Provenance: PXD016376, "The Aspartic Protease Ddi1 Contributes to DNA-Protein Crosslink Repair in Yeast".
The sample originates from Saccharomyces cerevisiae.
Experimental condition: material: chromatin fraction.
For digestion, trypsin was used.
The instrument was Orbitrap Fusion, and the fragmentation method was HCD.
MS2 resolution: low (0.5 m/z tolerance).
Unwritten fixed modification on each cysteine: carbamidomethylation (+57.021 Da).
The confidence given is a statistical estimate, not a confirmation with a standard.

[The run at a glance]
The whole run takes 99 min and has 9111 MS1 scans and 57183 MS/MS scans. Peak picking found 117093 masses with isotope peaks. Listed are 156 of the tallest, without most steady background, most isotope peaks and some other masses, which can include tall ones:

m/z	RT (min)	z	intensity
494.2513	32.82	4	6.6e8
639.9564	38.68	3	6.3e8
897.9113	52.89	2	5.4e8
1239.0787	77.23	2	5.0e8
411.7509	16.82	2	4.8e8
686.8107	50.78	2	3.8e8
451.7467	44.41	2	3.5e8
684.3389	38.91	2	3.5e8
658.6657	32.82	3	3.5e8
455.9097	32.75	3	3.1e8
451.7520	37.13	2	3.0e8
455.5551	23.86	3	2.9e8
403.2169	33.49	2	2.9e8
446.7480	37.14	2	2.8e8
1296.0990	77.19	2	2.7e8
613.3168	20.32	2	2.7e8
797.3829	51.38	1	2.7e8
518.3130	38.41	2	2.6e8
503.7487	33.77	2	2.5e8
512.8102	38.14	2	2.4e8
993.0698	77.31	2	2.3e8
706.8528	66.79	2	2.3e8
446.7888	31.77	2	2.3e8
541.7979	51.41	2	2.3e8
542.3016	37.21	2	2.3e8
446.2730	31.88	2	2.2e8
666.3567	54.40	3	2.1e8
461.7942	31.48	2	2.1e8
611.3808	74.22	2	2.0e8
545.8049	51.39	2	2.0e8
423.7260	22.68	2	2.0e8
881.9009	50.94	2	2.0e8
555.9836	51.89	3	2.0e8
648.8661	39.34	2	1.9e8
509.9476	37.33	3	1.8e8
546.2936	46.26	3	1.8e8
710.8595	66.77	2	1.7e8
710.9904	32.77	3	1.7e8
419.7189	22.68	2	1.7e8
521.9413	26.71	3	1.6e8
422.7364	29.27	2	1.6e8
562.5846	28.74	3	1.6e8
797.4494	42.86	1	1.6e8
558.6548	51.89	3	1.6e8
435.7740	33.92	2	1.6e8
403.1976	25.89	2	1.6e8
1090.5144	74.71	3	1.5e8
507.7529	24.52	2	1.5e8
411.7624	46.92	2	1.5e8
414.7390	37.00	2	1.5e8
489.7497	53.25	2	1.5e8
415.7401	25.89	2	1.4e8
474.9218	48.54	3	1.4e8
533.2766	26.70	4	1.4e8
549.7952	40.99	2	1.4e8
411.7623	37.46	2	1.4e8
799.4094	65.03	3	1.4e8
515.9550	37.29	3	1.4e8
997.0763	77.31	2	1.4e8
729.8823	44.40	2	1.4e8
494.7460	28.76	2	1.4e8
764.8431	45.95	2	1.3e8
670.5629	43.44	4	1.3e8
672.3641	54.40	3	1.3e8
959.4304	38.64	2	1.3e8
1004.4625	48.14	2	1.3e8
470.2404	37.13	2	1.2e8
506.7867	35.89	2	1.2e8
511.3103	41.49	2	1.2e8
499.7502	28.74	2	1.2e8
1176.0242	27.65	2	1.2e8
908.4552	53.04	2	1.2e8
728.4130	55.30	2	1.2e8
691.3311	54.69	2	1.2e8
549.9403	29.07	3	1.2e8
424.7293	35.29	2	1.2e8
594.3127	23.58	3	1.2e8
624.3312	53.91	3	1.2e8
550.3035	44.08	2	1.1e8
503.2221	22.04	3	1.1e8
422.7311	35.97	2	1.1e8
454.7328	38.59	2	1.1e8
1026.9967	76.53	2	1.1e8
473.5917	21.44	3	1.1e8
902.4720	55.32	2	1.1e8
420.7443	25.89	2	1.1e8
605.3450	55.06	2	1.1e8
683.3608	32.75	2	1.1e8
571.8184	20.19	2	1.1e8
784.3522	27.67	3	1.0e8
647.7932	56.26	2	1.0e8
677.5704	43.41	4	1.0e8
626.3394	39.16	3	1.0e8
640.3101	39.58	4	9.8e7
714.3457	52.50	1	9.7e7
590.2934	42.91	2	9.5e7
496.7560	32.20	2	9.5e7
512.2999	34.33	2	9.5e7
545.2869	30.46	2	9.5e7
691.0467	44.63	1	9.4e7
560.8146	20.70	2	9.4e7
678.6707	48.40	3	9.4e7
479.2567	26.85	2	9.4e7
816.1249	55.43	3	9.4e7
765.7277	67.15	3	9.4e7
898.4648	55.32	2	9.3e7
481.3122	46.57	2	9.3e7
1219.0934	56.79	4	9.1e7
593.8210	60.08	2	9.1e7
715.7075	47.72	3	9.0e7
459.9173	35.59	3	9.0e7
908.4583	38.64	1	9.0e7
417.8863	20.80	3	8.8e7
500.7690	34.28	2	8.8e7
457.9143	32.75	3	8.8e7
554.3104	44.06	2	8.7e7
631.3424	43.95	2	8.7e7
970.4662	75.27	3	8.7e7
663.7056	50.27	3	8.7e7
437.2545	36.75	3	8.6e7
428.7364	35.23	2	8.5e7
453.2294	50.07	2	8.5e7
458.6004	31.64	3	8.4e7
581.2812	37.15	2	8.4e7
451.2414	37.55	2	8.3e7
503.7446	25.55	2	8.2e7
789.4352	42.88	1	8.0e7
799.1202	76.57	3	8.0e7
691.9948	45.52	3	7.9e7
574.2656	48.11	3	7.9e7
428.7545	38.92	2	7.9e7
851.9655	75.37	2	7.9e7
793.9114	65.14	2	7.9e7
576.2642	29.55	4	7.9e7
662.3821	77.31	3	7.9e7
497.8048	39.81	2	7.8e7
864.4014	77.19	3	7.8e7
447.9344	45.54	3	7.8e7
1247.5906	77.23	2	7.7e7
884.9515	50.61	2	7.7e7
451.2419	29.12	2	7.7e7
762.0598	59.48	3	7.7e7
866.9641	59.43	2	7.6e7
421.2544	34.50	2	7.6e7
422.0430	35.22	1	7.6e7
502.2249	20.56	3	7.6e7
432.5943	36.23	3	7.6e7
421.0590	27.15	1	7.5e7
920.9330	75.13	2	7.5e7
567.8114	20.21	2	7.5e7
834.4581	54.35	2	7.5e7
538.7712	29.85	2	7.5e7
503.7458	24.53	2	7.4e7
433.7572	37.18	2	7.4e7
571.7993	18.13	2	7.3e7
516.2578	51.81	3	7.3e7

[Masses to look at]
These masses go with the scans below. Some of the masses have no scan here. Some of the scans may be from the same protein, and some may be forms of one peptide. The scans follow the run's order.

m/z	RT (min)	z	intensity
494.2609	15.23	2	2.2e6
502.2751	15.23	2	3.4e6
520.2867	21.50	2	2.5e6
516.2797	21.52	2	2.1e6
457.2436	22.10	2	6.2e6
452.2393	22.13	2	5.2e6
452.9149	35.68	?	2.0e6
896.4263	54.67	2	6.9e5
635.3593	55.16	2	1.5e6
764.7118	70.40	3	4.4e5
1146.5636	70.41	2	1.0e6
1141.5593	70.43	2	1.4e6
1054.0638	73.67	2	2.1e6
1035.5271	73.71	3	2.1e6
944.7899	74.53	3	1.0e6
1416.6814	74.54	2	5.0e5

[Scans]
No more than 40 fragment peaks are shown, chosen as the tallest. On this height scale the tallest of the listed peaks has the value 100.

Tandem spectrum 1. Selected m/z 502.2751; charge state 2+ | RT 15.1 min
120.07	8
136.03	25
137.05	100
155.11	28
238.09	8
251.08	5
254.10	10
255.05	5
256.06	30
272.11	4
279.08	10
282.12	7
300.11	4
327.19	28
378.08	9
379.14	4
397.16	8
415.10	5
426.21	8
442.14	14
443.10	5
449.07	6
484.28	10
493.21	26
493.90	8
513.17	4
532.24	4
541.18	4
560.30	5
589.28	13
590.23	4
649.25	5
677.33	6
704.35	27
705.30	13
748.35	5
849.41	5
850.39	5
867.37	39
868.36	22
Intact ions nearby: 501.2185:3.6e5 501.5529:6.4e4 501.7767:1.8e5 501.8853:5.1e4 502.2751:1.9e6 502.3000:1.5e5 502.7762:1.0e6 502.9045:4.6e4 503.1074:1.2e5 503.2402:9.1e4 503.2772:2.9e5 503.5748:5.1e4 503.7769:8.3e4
Likeliest peptide: K(+8.01)YDYVATK(+8.01)
Certainty: 99%
From: Carbamoyl phosphate synthase arginine-specific large chain (CPA2, P03965)
Fragment assignments:
120.07	8	unassigned
136.03	25	imm. Y
137.05	100	y1-H2O+
155.11	28	y1+
238.09	8	y2-H2O+
251.08	5	unassigned
254.10	10	unassigned
255.05	5	unassigned
256.06	30	y2+
272.11	4	a2+
279.08	10	unassigned
282.12	7	b2-H2O+
300.11	4	b2+
327.19	28	y3+
378.08	9	unassigned
379.14	4	unassigned
397.16	8	b3-H2O+
415.10	5	b3+
426.21	8	y4+
442.14	14	unassigned
443.10	5	unassigned
449.07	6	unassigned
484.28	10	unassigned
493.21	26	precursor-H2O++
493.90	8	unassigned
513.17	4	unassigned
532.24	4	unassigned
541.18	4	unassigned
560.30	5	b4-H2O+
589.28	13	y5+
590.23	4	y5+ isotope
649.25	5	a5+
677.33	6	b5+
704.35	27	y6+
705.30	13	y6+ isotope
748.35	5	b6+
849.41	5	unassigned
850.39	5	unassigned
867.37	39	y7+
868.36	22	y7+ isotope

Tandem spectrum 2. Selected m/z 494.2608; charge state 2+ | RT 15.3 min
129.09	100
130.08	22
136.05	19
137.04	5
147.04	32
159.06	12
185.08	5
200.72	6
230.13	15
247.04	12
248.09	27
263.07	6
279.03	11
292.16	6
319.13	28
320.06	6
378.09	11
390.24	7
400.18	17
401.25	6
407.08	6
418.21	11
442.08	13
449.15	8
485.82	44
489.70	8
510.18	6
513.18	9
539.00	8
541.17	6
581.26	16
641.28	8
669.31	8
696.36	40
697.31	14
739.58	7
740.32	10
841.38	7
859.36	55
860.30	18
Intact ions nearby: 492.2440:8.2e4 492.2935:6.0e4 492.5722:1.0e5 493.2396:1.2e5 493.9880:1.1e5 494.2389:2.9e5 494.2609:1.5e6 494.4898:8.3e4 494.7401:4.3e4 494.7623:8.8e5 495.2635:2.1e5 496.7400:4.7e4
Likeliest peptide: KYDYVATK
Certainty: 99%
From: Carbamoyl phosphate synthase arginine-specific large chain (CPA2, P03965)
Fragment assignments:
129.09	100	y1-H2O+
130.08	22	unassigned
136.05	19	imm. Y
137.04	5	unassigned
147.04	32	y1+
159.06	12	unassigned
185.08	5	unassigned
200.72	6	y4-H2O++
230.13	15	y2-H2O+
247.04	12	unassigned
248.09	27	y2+
263.07	6	unassigned
279.03	11	unassigned
292.16	6	b2+
319.13	28	y3+
320.06	6	unassigned
378.09	11	unassigned
390.24	7	b3-NH3+
400.18	17	y4-H2O+
401.25	6	unassigned
407.08	6	b3+
418.21	11	y4+
442.08	13	unassigned
449.15	8	unassigned
485.82	44	unassigned
489.70	8	unassigned
510.18	6	unassigned
513.18	9	unassigned
539.00	8	unassigned
541.17	6	unassigned
581.26	16	y5+
641.28	8	a5+
669.31	8	b5+
696.36	40	y6+
697.31	14	y6+ isotope
739.58	7	unassigned
740.32	10	b6+
841.38	7	unassigned
859.36	55	y7+
860.30	18	y7+ isotope

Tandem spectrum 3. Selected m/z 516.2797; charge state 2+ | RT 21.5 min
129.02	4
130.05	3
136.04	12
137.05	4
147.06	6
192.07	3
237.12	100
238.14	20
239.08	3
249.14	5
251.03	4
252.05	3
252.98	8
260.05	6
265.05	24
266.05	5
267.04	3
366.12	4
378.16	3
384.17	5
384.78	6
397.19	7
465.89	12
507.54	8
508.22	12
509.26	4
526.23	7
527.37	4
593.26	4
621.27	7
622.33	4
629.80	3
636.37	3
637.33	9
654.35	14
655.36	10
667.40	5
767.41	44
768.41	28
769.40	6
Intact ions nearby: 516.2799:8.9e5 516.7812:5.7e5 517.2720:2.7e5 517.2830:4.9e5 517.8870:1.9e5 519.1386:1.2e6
Likeliest peptide: TYLQEHIK
Certainty: 99%
From: Carbamoyl phosphate synthase arginine-specific large chain (CPA2, P03965)
Fragment assignments:
129.02	4	y1-H2O+
130.05	3	unassigned
136.04	12	imm. Y
137.05	4	unassigned
147.06	6	y1+
192.07	3	unassigned
237.12	100	a2+
238.14	20	unassigned
239.08	3	unassigned
249.14	5	unassigned
251.03	4	unassigned
252.05	3	unassigned
252.98	8	unassigned
260.05	6	y2+
265.05	24	b2+
266.05	5	unassigned
267.04	3	unassigned
366.12	4	unassigned
378.16	3	b3+
384.17	5	y6++
384.78	6	unassigned
397.19	7	y3+
465.89	12	y7++
507.54	8	precursor-H2O++
508.22	12	unassigned
509.26	4	unassigned
526.23	7	y4+
527.37	4	unassigned
593.26	4	unassigned
621.27	7	unassigned
622.33	4	unassigned
629.80	3	unassigned
636.37	3	y5-H2O+
637.33	9	y5-NH3+
654.35	14	y5+
655.36	10	unassigned
667.40	5	unassigned
767.41	44	y6+
768.41	28	y6+ isotope
769.40	6	unassigned

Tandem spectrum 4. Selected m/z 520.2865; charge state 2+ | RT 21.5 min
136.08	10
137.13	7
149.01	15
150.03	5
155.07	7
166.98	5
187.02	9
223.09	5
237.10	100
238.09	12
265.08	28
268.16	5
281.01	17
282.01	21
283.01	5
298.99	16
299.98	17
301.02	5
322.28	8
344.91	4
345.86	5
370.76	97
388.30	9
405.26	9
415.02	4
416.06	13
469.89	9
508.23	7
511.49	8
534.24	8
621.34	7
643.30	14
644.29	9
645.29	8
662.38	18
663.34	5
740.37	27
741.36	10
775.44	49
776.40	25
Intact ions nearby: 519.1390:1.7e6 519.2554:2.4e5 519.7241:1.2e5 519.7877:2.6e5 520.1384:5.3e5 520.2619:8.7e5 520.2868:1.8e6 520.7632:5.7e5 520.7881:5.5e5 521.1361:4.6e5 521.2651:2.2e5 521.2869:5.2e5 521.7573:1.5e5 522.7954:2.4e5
Compared with scan 3, the neutral mass is about 8.01 Da heavier. The peaks in common include scan 3's b2+. Shifted by that mass: scan 3's y1+ to 155.07, y2+ to 268.16, y3+ to 405.26, y4+ to 534.24, y5+ to 662.38.
Likeliest peptide: TYLQEHIK(+8.01)
Certainty: 99%
From: Carbamoyl phosphate synthase arginine-specific large chain (CPA2, P03965)
Fragment assignments:
136.08	10	imm. Y
137.13	7	unassigned
149.01	15	unassigned
150.03	5	unassigned
155.07	7	y1+
166.98	5	unassigned
187.02	9	unassigned
223.09	5	unassigned
237.10	100	a2+
238.09	12	unassigned
265.08	28	b2+
268.16	5	y2+
281.01	17	unassigned
282.01	21	unassigned
283.01	5	unassigned
298.99	16	unassigned
299.98	17	unassigned
301.02	5	unassigned
322.28	8	unassigned
344.91	4	unassigned
345.86	5	unassigned
370.76	97	unassigned
388.30	9	y6++ or y3-NH3+
405.26	9	y3+
415.02	4	unassigned
416.06	13	unassigned
469.89	9	y7++
508.23	7	unassigned
511.49	8	precursor-H2O++
534.24	8	y4+
621.34	7	unassigned
643.30	14	unassigned
644.29	9	unassigned
645.29	8	unassigned
662.38	18	y5+
663.34	5	y5+ isotope
740.37	27	unassigned
741.36	10	unassigned
775.44	49	y6+
776.40	25	y6+ isotope

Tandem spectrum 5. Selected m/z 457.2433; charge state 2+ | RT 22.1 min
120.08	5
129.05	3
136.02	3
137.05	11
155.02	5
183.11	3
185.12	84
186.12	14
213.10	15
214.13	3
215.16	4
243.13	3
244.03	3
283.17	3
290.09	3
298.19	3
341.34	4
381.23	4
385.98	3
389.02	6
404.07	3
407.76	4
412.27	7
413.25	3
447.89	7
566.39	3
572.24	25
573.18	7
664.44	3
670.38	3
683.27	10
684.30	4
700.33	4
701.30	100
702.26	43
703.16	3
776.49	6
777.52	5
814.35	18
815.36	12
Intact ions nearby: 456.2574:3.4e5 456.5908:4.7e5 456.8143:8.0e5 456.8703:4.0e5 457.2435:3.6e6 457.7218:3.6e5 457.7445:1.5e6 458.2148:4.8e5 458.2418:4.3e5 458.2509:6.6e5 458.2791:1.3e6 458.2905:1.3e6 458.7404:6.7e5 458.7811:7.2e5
Likeliest peptide: VIECNIR(+10.01)
Certainty: 99%
From: Carbamoyl phosphate synthase arginine-specific large chain (CPA2, P03965)
Fragment assignments:
120.08	5	unassigned
129.05	3	unassigned
136.02	3	unassigned
137.05	11	unassigned
155.02	5	unassigned
183.11	3	unassigned
185.12	84	y1+ or a2+
186.12	14	unassigned
213.10	15	b2+
214.13	3	unassigned
215.16	4	unassigned
243.13	3	unassigned
244.03	3	unassigned
283.17	3	unassigned
290.09	3	unassigned
298.19	3	y2+
341.34	4	unassigned
381.23	4	unassigned
385.98	3	unassigned
389.02	6	unassigned
404.07	3	unassigned
407.76	4	y6++
412.27	7	y3+
413.25	3	unassigned
447.89	7	unassigned
566.39	3	unassigned
572.24	25	y4+
573.18	7	y4+ isotope
664.44	3	unassigned
670.38	3	unassigned
683.27	10	y5-H2O+
684.30	4	unassigned
700.33	4	unassigned
701.30	100	y5+
702.26	43	y5+ isotope
703.16	3	unassigned
776.49	6	unassigned
777.52	5	unassigned
814.35	18	y6+
815.36	12	y6+ isotope

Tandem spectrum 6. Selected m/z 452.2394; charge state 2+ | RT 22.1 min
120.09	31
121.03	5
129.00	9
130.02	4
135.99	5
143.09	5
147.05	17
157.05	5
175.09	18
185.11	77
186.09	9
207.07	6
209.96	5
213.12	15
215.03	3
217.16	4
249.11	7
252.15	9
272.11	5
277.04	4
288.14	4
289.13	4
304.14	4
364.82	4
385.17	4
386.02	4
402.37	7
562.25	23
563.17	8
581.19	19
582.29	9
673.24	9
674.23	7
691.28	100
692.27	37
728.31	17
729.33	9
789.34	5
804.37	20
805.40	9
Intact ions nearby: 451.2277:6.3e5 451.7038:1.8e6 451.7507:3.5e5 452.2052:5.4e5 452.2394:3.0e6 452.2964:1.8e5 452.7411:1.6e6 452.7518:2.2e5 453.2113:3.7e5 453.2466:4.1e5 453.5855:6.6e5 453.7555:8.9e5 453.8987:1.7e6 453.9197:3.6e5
Against scan 5, this peptide measures about 10.01 Da lighter. Shared peaks include that scan's b2+. Moved by the same mass: scan 5's y2+ to 288.14, y3+ to 402.37, y4+ to 562.25, y5+ to 691.28, y6+ to 804.37.
Likeliest peptide: VIECNIR
Certainty: 99%
From: Carbamoyl phosphate synthase arginine-specific large chain (CPA2, P03965)
Fragment assignments:
120.09	31	unassigned
121.03	5	unassigned
129.00	9	unassigned
130.02	4	unassigned
135.99	5	unassigned
143.09	5	unassigned
147.05	17	unassigned
157.05	5	y1-H2O+
175.09	18	y1+
185.11	77	a2+
186.09	9	unassigned
207.07	6	unassigned
209.96	5	unassigned
213.12	15	b2+
215.03	3	unassigned
217.16	4	unassigned
249.11	7	unassigned
252.15	9	unassigned
272.11	5	unassigned
277.04	4	unassigned
288.14	4	y2+
289.13	4	unassigned
304.14	4	unassigned
364.82	4	unassigned
385.17	4	y3-NH3+
386.02	4	unassigned
402.37	7	y3+
562.25	23	y4+
563.17	8	y4+ isotope
581.19	19	unassigned
582.29	9	unassigned
673.24	9	y5-H2O+
674.23	7	unassigned
691.28	100	y5+
692.27	37	y5+ isotope
728.31	17	unassigned
729.33	9	unassigned
789.34	5	unassigned
804.37	20	y6+
805.40	9	y6+ isotope

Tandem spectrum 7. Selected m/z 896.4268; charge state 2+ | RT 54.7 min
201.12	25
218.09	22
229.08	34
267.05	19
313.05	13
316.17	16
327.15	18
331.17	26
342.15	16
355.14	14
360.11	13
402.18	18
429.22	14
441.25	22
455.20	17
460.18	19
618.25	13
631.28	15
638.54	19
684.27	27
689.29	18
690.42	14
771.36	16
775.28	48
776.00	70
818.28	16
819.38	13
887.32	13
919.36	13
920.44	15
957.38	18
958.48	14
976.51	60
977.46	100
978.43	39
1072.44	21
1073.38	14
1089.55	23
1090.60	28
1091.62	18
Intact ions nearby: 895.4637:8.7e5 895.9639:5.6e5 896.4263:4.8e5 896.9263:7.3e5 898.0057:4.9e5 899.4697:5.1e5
Likeliest peptide: IGSSVEFDWCAVNTAK(+8.01)
Certainty: 85%
From: Carbamoyl phosphate synthase arginine-specific large chain (CPA2, P03965)
Fragment assignments:
201.12	25	unassigned
218.09	22	unassigned
229.08	34	unassigned
267.05	19	unassigned
313.05	13	unassigned
316.17	16	unassigned
327.15	18	y3+ or b4-H2O+
331.17	26	unassigned
342.15	16	unassigned
355.14	14	unassigned
360.11	13	unassigned
402.18	18	unassigned
429.22	14	unassigned
441.25	22	y4+
455.20	17	unassigned
460.18	19	unassigned
618.25	13	unassigned
631.28	15	unassigned
638.54	19	unassigned
684.27	27	unassigned
689.29	18	unassigned
690.42	14	unassigned
771.36	16	y7+
775.28	48	unassigned
776.00	70	unassigned
818.28	16	unassigned
819.38	13	unassigned
887.32	13	precursor-H2O++
919.36	13	unassigned
920.44	15	unassigned
957.38	18	y8+
958.48	14	unassigned
976.51	60	unassigned
977.46	100	unassigned
978.43	39	unassigned
1072.44	21	y9+
1073.38	14	y9+ isotope
1089.55	23	unassigned
1090.60	28	unassigned
1091.62	18	unassigned

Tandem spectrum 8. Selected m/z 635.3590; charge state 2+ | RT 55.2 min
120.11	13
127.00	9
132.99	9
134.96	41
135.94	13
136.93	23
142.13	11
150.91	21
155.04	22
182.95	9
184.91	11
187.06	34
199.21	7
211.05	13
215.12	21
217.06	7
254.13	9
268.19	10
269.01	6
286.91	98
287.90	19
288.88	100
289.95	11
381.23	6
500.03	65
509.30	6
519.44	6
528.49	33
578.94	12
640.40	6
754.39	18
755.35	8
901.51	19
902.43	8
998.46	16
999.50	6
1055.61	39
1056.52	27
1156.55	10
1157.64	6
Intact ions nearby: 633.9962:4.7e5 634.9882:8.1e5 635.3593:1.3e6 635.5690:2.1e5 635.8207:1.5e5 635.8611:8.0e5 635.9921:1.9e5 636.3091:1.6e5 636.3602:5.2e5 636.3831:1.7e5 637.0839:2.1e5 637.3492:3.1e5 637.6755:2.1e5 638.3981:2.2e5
Likeliest peptide: ITGPFNMQIIK(+8.01)
Certainty: 99%
From: Carbamoyl phosphate synthase arginine-specific large chain (CPA2, P03965)
Fragment assignments:
120.11	13	imm. F
127.00	9	unassigned
132.99	9	unassigned
134.96	41	unassigned
135.94	13	unassigned
136.93	23	unassigned
142.13	11	unassigned
150.91	21	unassigned
155.04	22	y1+
182.95	9	unassigned
184.91	11	unassigned
187.06	34	a2+
199.21	7	unassigned
211.05	13	unassigned
215.12	21	b2+
217.06	7	unassigned
254.13	9	b3-H2O+
268.19	10	y2+
269.01	6	unassigned
286.91	98	unassigned
287.90	19	unassigned
288.88	100	unassigned
289.95	11	unassigned
381.23	6	y3+
500.03	65	y8++
509.30	6	y4+
519.44	6	unassigned
528.49	33	y9++
578.94	12	y10++
640.40	6	y5+
754.39	18	y6+
755.35	8	y6+ isotope
901.51	19	y7+
902.43	8	y7+ isotope
998.46	16	y8+
999.50	6	y8+ isotope
1055.61	39	y9+
1056.52	27	y9+ isotope
1156.55	10	y10+
1157.64	6	y10+ isotope

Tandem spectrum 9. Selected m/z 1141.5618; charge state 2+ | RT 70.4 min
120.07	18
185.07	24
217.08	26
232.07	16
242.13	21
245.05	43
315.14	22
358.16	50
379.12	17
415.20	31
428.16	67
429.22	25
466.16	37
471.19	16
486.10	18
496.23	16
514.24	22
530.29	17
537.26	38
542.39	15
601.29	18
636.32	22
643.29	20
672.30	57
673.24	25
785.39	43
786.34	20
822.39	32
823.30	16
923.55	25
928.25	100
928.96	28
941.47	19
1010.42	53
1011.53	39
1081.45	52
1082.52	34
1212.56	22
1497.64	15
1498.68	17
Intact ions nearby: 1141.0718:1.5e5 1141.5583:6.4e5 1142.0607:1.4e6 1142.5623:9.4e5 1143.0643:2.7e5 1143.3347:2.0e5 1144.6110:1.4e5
Likeliest peptide: LAGADPFLGVEMASTGEVASFGR
Certainty: 99%
From: Carbamoyl phosphate synthase arginine-specific large chain (CPA2, P03965)
Fragment assignments:
120.07	18	imm. F
185.07	24	b2+
217.08	26	unassigned
232.07	16	y2+
242.13	21	b3+
245.05	43	unassigned
315.14	22	unassigned
358.16	50	unassigned
379.12	17	y3+
415.20	31	unassigned
428.16	67	b5+
429.22	25	b5+ isotope
466.16	37	y4+
471.19	16	unassigned
486.10	18	unassigned
496.23	16	unassigned
514.24	22	unassigned
530.29	17	unassigned
537.26	38	y5+
542.39	15	unassigned
601.29	18	unassigned
636.32	22	y6+
643.29	20	unassigned
672.30	57	b7+
673.24	25	b7+ isotope
785.39	43	b8+
786.34	20	b8+ isotope
822.39	32	y8+
823.30	16	y8+ isotope
923.55	25	b10-H2O+ or y9+
928.25	100	y18++
928.96	28	unassigned
941.47	19	b10+
1010.42	53	y10+
1011.53	39	y10+ isotope
1081.45	52	y11+
1082.52	34	y11+ isotope
1212.56	22	y12+
1497.64	15	y15+
1498.68	17	y15+ isotope

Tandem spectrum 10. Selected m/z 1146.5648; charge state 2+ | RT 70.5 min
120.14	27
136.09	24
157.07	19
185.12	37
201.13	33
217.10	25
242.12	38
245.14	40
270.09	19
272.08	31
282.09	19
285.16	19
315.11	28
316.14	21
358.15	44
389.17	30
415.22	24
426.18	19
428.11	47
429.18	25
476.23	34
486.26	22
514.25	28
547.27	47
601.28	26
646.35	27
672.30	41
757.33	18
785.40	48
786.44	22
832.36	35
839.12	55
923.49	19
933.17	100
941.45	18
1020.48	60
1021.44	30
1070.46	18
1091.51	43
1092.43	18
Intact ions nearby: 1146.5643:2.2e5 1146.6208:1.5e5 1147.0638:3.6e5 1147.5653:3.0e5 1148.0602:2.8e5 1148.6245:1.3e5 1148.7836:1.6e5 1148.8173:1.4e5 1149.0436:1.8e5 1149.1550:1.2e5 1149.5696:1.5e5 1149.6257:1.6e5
Against scan 9, this peptide measures about 10.01 Da heavier. Shared peaks include that scan's b5+, b7+, b8+ and b10+. Moved by the same mass: scan 9's y3+ to 389.17, y4+ to 476.23, y5+ to 547.27, y6+ to 646.35, y8+ to 832.36.
Likeliest peptide: LAGADPFLGVEMASTGEVASFGR(+10.01)
Certainty: 99%
From: Carbamoyl phosphate synthase arginine-specific large chain (CPA2, P03965)
Fragment assignments:
120.14	27	imm. F
136.09	24	unassigned
157.07	19	a2+
185.12	37	y1+ or b2+
201.13	33	unassigned
217.10	25	unassigned
242.12	38	y2+ or b3+
245.14	40	unassigned
270.09	19	unassigned
272.08	31	unassigned
282.09	19	unassigned
285.16	19	a4+
315.11	28	unassigned
316.14	21	unassigned
358.15	44	unassigned
389.17	30	y3+
415.22	24	unassigned
426.18	19	unassigned
428.11	47	b5+
429.18	25	unassigned
476.23	34	y4+
486.26	22	unassigned
514.25	28	unassigned
547.27	47	y5+
601.28	26	unassigned
646.35	27	y6+
672.30	41	b7+
757.33	18	y7-H2O+ or a8+
785.40	48	b8+
786.44	22	b8+ isotope
832.36	35	y8+
839.12	55	unassigned
923.49	19	b10-H2O+
933.17	100	y18++
941.45	18	b10+
1020.48	60	y10+
1021.44	30	y10+ isotope
1070.46	18	b11+
1091.51	43	y11+
1092.43	18	y11+ isotope

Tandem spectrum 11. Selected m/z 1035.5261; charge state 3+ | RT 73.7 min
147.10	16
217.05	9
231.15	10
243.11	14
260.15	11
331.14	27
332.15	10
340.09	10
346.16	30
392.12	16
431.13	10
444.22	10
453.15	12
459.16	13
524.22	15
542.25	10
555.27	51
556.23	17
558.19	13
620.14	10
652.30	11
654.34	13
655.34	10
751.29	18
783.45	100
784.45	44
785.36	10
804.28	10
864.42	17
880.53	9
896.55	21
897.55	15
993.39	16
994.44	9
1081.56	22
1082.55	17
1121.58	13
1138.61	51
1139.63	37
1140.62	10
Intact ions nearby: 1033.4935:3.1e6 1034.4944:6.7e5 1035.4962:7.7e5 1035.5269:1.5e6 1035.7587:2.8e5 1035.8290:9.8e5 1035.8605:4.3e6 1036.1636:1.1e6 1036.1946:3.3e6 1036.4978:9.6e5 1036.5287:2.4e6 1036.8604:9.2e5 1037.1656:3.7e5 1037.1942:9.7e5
Likeliest peptide: VMDIYELEQSEGCIISVGGQLPQNIALK
Certainty: 99%
From: Carbamoyl phosphate synthase arginine-specific large chain (CPA2, P03965)
Fragment assignments:
147.10	16	y1+
217.05	9	unassigned
231.15	10	b2+
243.11	14	y2-NH3+
260.15	11	y2+
331.14	27	y3+
332.15	10	unassigned
340.09	10	unassigned
346.16	30	b3+
392.12	16	y7++
431.13	10	unassigned
444.22	10	y4+
453.15	12	unassigned
459.16	13	b4+
524.22	15	unassigned
542.25	10	unassigned
555.27	51	unassigned
556.23	17	unassigned
558.19	13	y5+
620.14	10	unassigned
652.30	11	unassigned
654.34	13	unassigned
655.34	10	unassigned
751.29	18	b6+
783.45	100	y7+
784.45	44	y7+ isotope
785.36	10	unassigned
804.28	10	unassigned
864.42	17	b7+
880.53	9	unassigned
896.55	21	y8+
897.55	15	y8+ isotope
993.39	16	b8+
994.44	9	b8+ isotope
1081.56	22	y10+
1082.55	17	y10+ isotope
1121.58	13	unassigned
1138.61	51	y11+
1139.63	37	y11+ isotope
1140.62	10	unassigned

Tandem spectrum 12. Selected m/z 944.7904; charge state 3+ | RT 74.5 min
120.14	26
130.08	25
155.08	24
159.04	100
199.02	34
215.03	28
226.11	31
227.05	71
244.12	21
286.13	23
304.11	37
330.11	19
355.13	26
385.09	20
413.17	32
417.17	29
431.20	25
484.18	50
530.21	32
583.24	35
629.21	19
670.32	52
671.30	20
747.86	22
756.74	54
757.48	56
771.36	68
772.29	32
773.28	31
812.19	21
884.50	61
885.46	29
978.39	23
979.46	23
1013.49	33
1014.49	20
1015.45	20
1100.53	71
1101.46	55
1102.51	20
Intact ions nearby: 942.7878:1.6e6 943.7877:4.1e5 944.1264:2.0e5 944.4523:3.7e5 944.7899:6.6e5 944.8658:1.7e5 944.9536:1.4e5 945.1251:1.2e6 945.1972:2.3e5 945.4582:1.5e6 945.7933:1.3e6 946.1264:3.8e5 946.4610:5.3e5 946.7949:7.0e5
Likeliest peptide: FSSILDSIDVDQPEWSELTSVEEAK(+8.01)
Certainty: 99%
From: Carbamoyl phosphate synthase arginine-specific large chain (CPA2, P03965)
Fragment assignments:
120.14	26	imm. F
130.08	25	unassigned
155.08	24	y1+
159.04	100	imm. W
199.02	34	unassigned
215.03	28	unassigned
226.11	31	y2+
227.05	71	unassigned
244.12	21	unassigned
286.13	23	unassigned
304.11	37	b3-H2O+
330.11	19	unassigned
355.13	26	y3+
385.09	20	unassigned
413.17	32	unassigned
417.17	29	b4-H2O+
431.20	25	unassigned
484.18	50	y4+
530.21	32	unassigned
583.24	35	y5+
629.21	19	unassigned
670.32	52	y6+
671.30	20	y6+ isotope
747.86	22	y13-H2O++
756.74	54	y13++
757.48	56	unassigned
771.36	68	y7+
772.29	32	y7+ isotope
773.28	31	unassigned
812.19	21	unassigned
884.50	61	y8+
885.46	29	y8+ isotope
978.39	23	b9+
979.46	23	unassigned
1013.49	33	y9+
1014.49	20	y9+ isotope
1015.45	20	unassigned
1100.53	71	y10+
1101.46	55	y10+ isotope
1102.51	20	unassigned

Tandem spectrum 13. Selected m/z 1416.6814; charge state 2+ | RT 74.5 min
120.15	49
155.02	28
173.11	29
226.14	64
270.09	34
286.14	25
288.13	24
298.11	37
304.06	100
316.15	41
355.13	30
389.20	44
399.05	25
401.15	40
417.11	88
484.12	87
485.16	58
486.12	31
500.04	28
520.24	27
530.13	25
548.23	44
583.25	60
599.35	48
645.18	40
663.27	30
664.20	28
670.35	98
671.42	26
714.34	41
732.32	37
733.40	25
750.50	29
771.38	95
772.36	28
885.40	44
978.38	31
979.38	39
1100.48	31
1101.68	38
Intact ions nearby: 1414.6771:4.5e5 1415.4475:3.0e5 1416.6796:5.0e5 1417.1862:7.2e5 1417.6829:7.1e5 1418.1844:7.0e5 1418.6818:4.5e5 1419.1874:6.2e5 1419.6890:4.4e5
Same neutral mass as scan 12, in a different charge state and at about the same time. The peaks in common include scan 12's y1+, y2+, y3+, y4+, y5+, y6+, y7+ and y10+.
Likeliest peptide: FSSILDSIDVDQPEWSELTSVEEAK(+8.01)
Certainty: 99%
From: Carbamoyl phosphate synthase arginine-specific large chain (CPA2, P03965)
Fragment assignments:
120.15	49	unassigned
155.02	28	y1+
173.11	29	unassigned
226.14	64	y2+
270.09	34	unassigned
286.14	25	unassigned
288.13	24	unassigned
298.11	37	unassigned
304.06	100	b3-H2O+
316.15	41	unassigned
355.13	30	y3+
389.20	44	unassigned
399.05	25	unassigned
401.15	40	unassigned
417.11	88	b4-H2O+
484.12	87	y4+
485.16	58	unassigned
486.12	31	unassigned
500.04	28	unassigned
520.24	27	a5+
530.13	25	b5-H2O+
548.23	44	b5+
583.25	60	y5+
599.35	48	unassigned
645.18	40	b6-H2O+
663.27	30	b6+
664.20	28	unassigned
670.35	98	y6+
671.42	26	y6+ isotope
714.34	41	unassigned
732.32	37	b7-H2O+
733.40	25	unassigned
750.50	29	b7+
771.38	95	y7+
772.36	28	y7+ isotope
885.40	44	unassigned
978.38	31	b9+
979.38	39	unassigned
1100.48	31	y10+
1101.68	38	unassigned

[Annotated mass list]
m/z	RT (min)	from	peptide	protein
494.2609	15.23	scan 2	KYDYVATK	CPA2
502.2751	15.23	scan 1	K(+8.01)YDYVATK(+8.01)	CPA2
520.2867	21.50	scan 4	TYLQEHIK(+8.01)	CPA2
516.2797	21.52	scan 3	TYLQEHIK	CPA2
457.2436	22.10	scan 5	VIECNIR(+10.01)	CPA2
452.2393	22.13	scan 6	VIECNIR	CPA2
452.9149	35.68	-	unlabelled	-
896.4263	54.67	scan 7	IGSSVEFDWCAVNTAK(+8.01)	CPA2
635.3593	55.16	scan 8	ITGPFNMQIIK(+8.01)	CPA2
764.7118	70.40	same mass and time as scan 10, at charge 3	LAGADPFLGVEMASTGEVASFGR(+10.01)	CPA2
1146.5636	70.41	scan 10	LAGADPFLGVEMASTGEVASFGR(+10.01)	CPA2
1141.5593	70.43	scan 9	LAGADPFLGVEMASTGEVASFGR	CPA2
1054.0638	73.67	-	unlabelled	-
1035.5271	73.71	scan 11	VMDIYELEQSEGCIISVGGQLPQNIALK	CPA2
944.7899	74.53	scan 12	FSSILDSIDVDQPEWSELTSVEEAK(+8.01)	CPA2
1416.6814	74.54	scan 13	FSSILDSIDVDQPEWSELTSVEEAK(+8.01)	CPA2

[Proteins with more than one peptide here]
- Scans 1, 2, 3, 4, 5, 6, 7, 8, 9, 10, 11, 12 and 13: 8 peptides of Carbamoyl phosphate synthase arginine-specific large chain (CPA2, P03965). These scans cover residues 591-606, 645-672, 697-721, 841-851, 859-865, 906-913, 922-944 and 1003-1010 of its 1118 residues.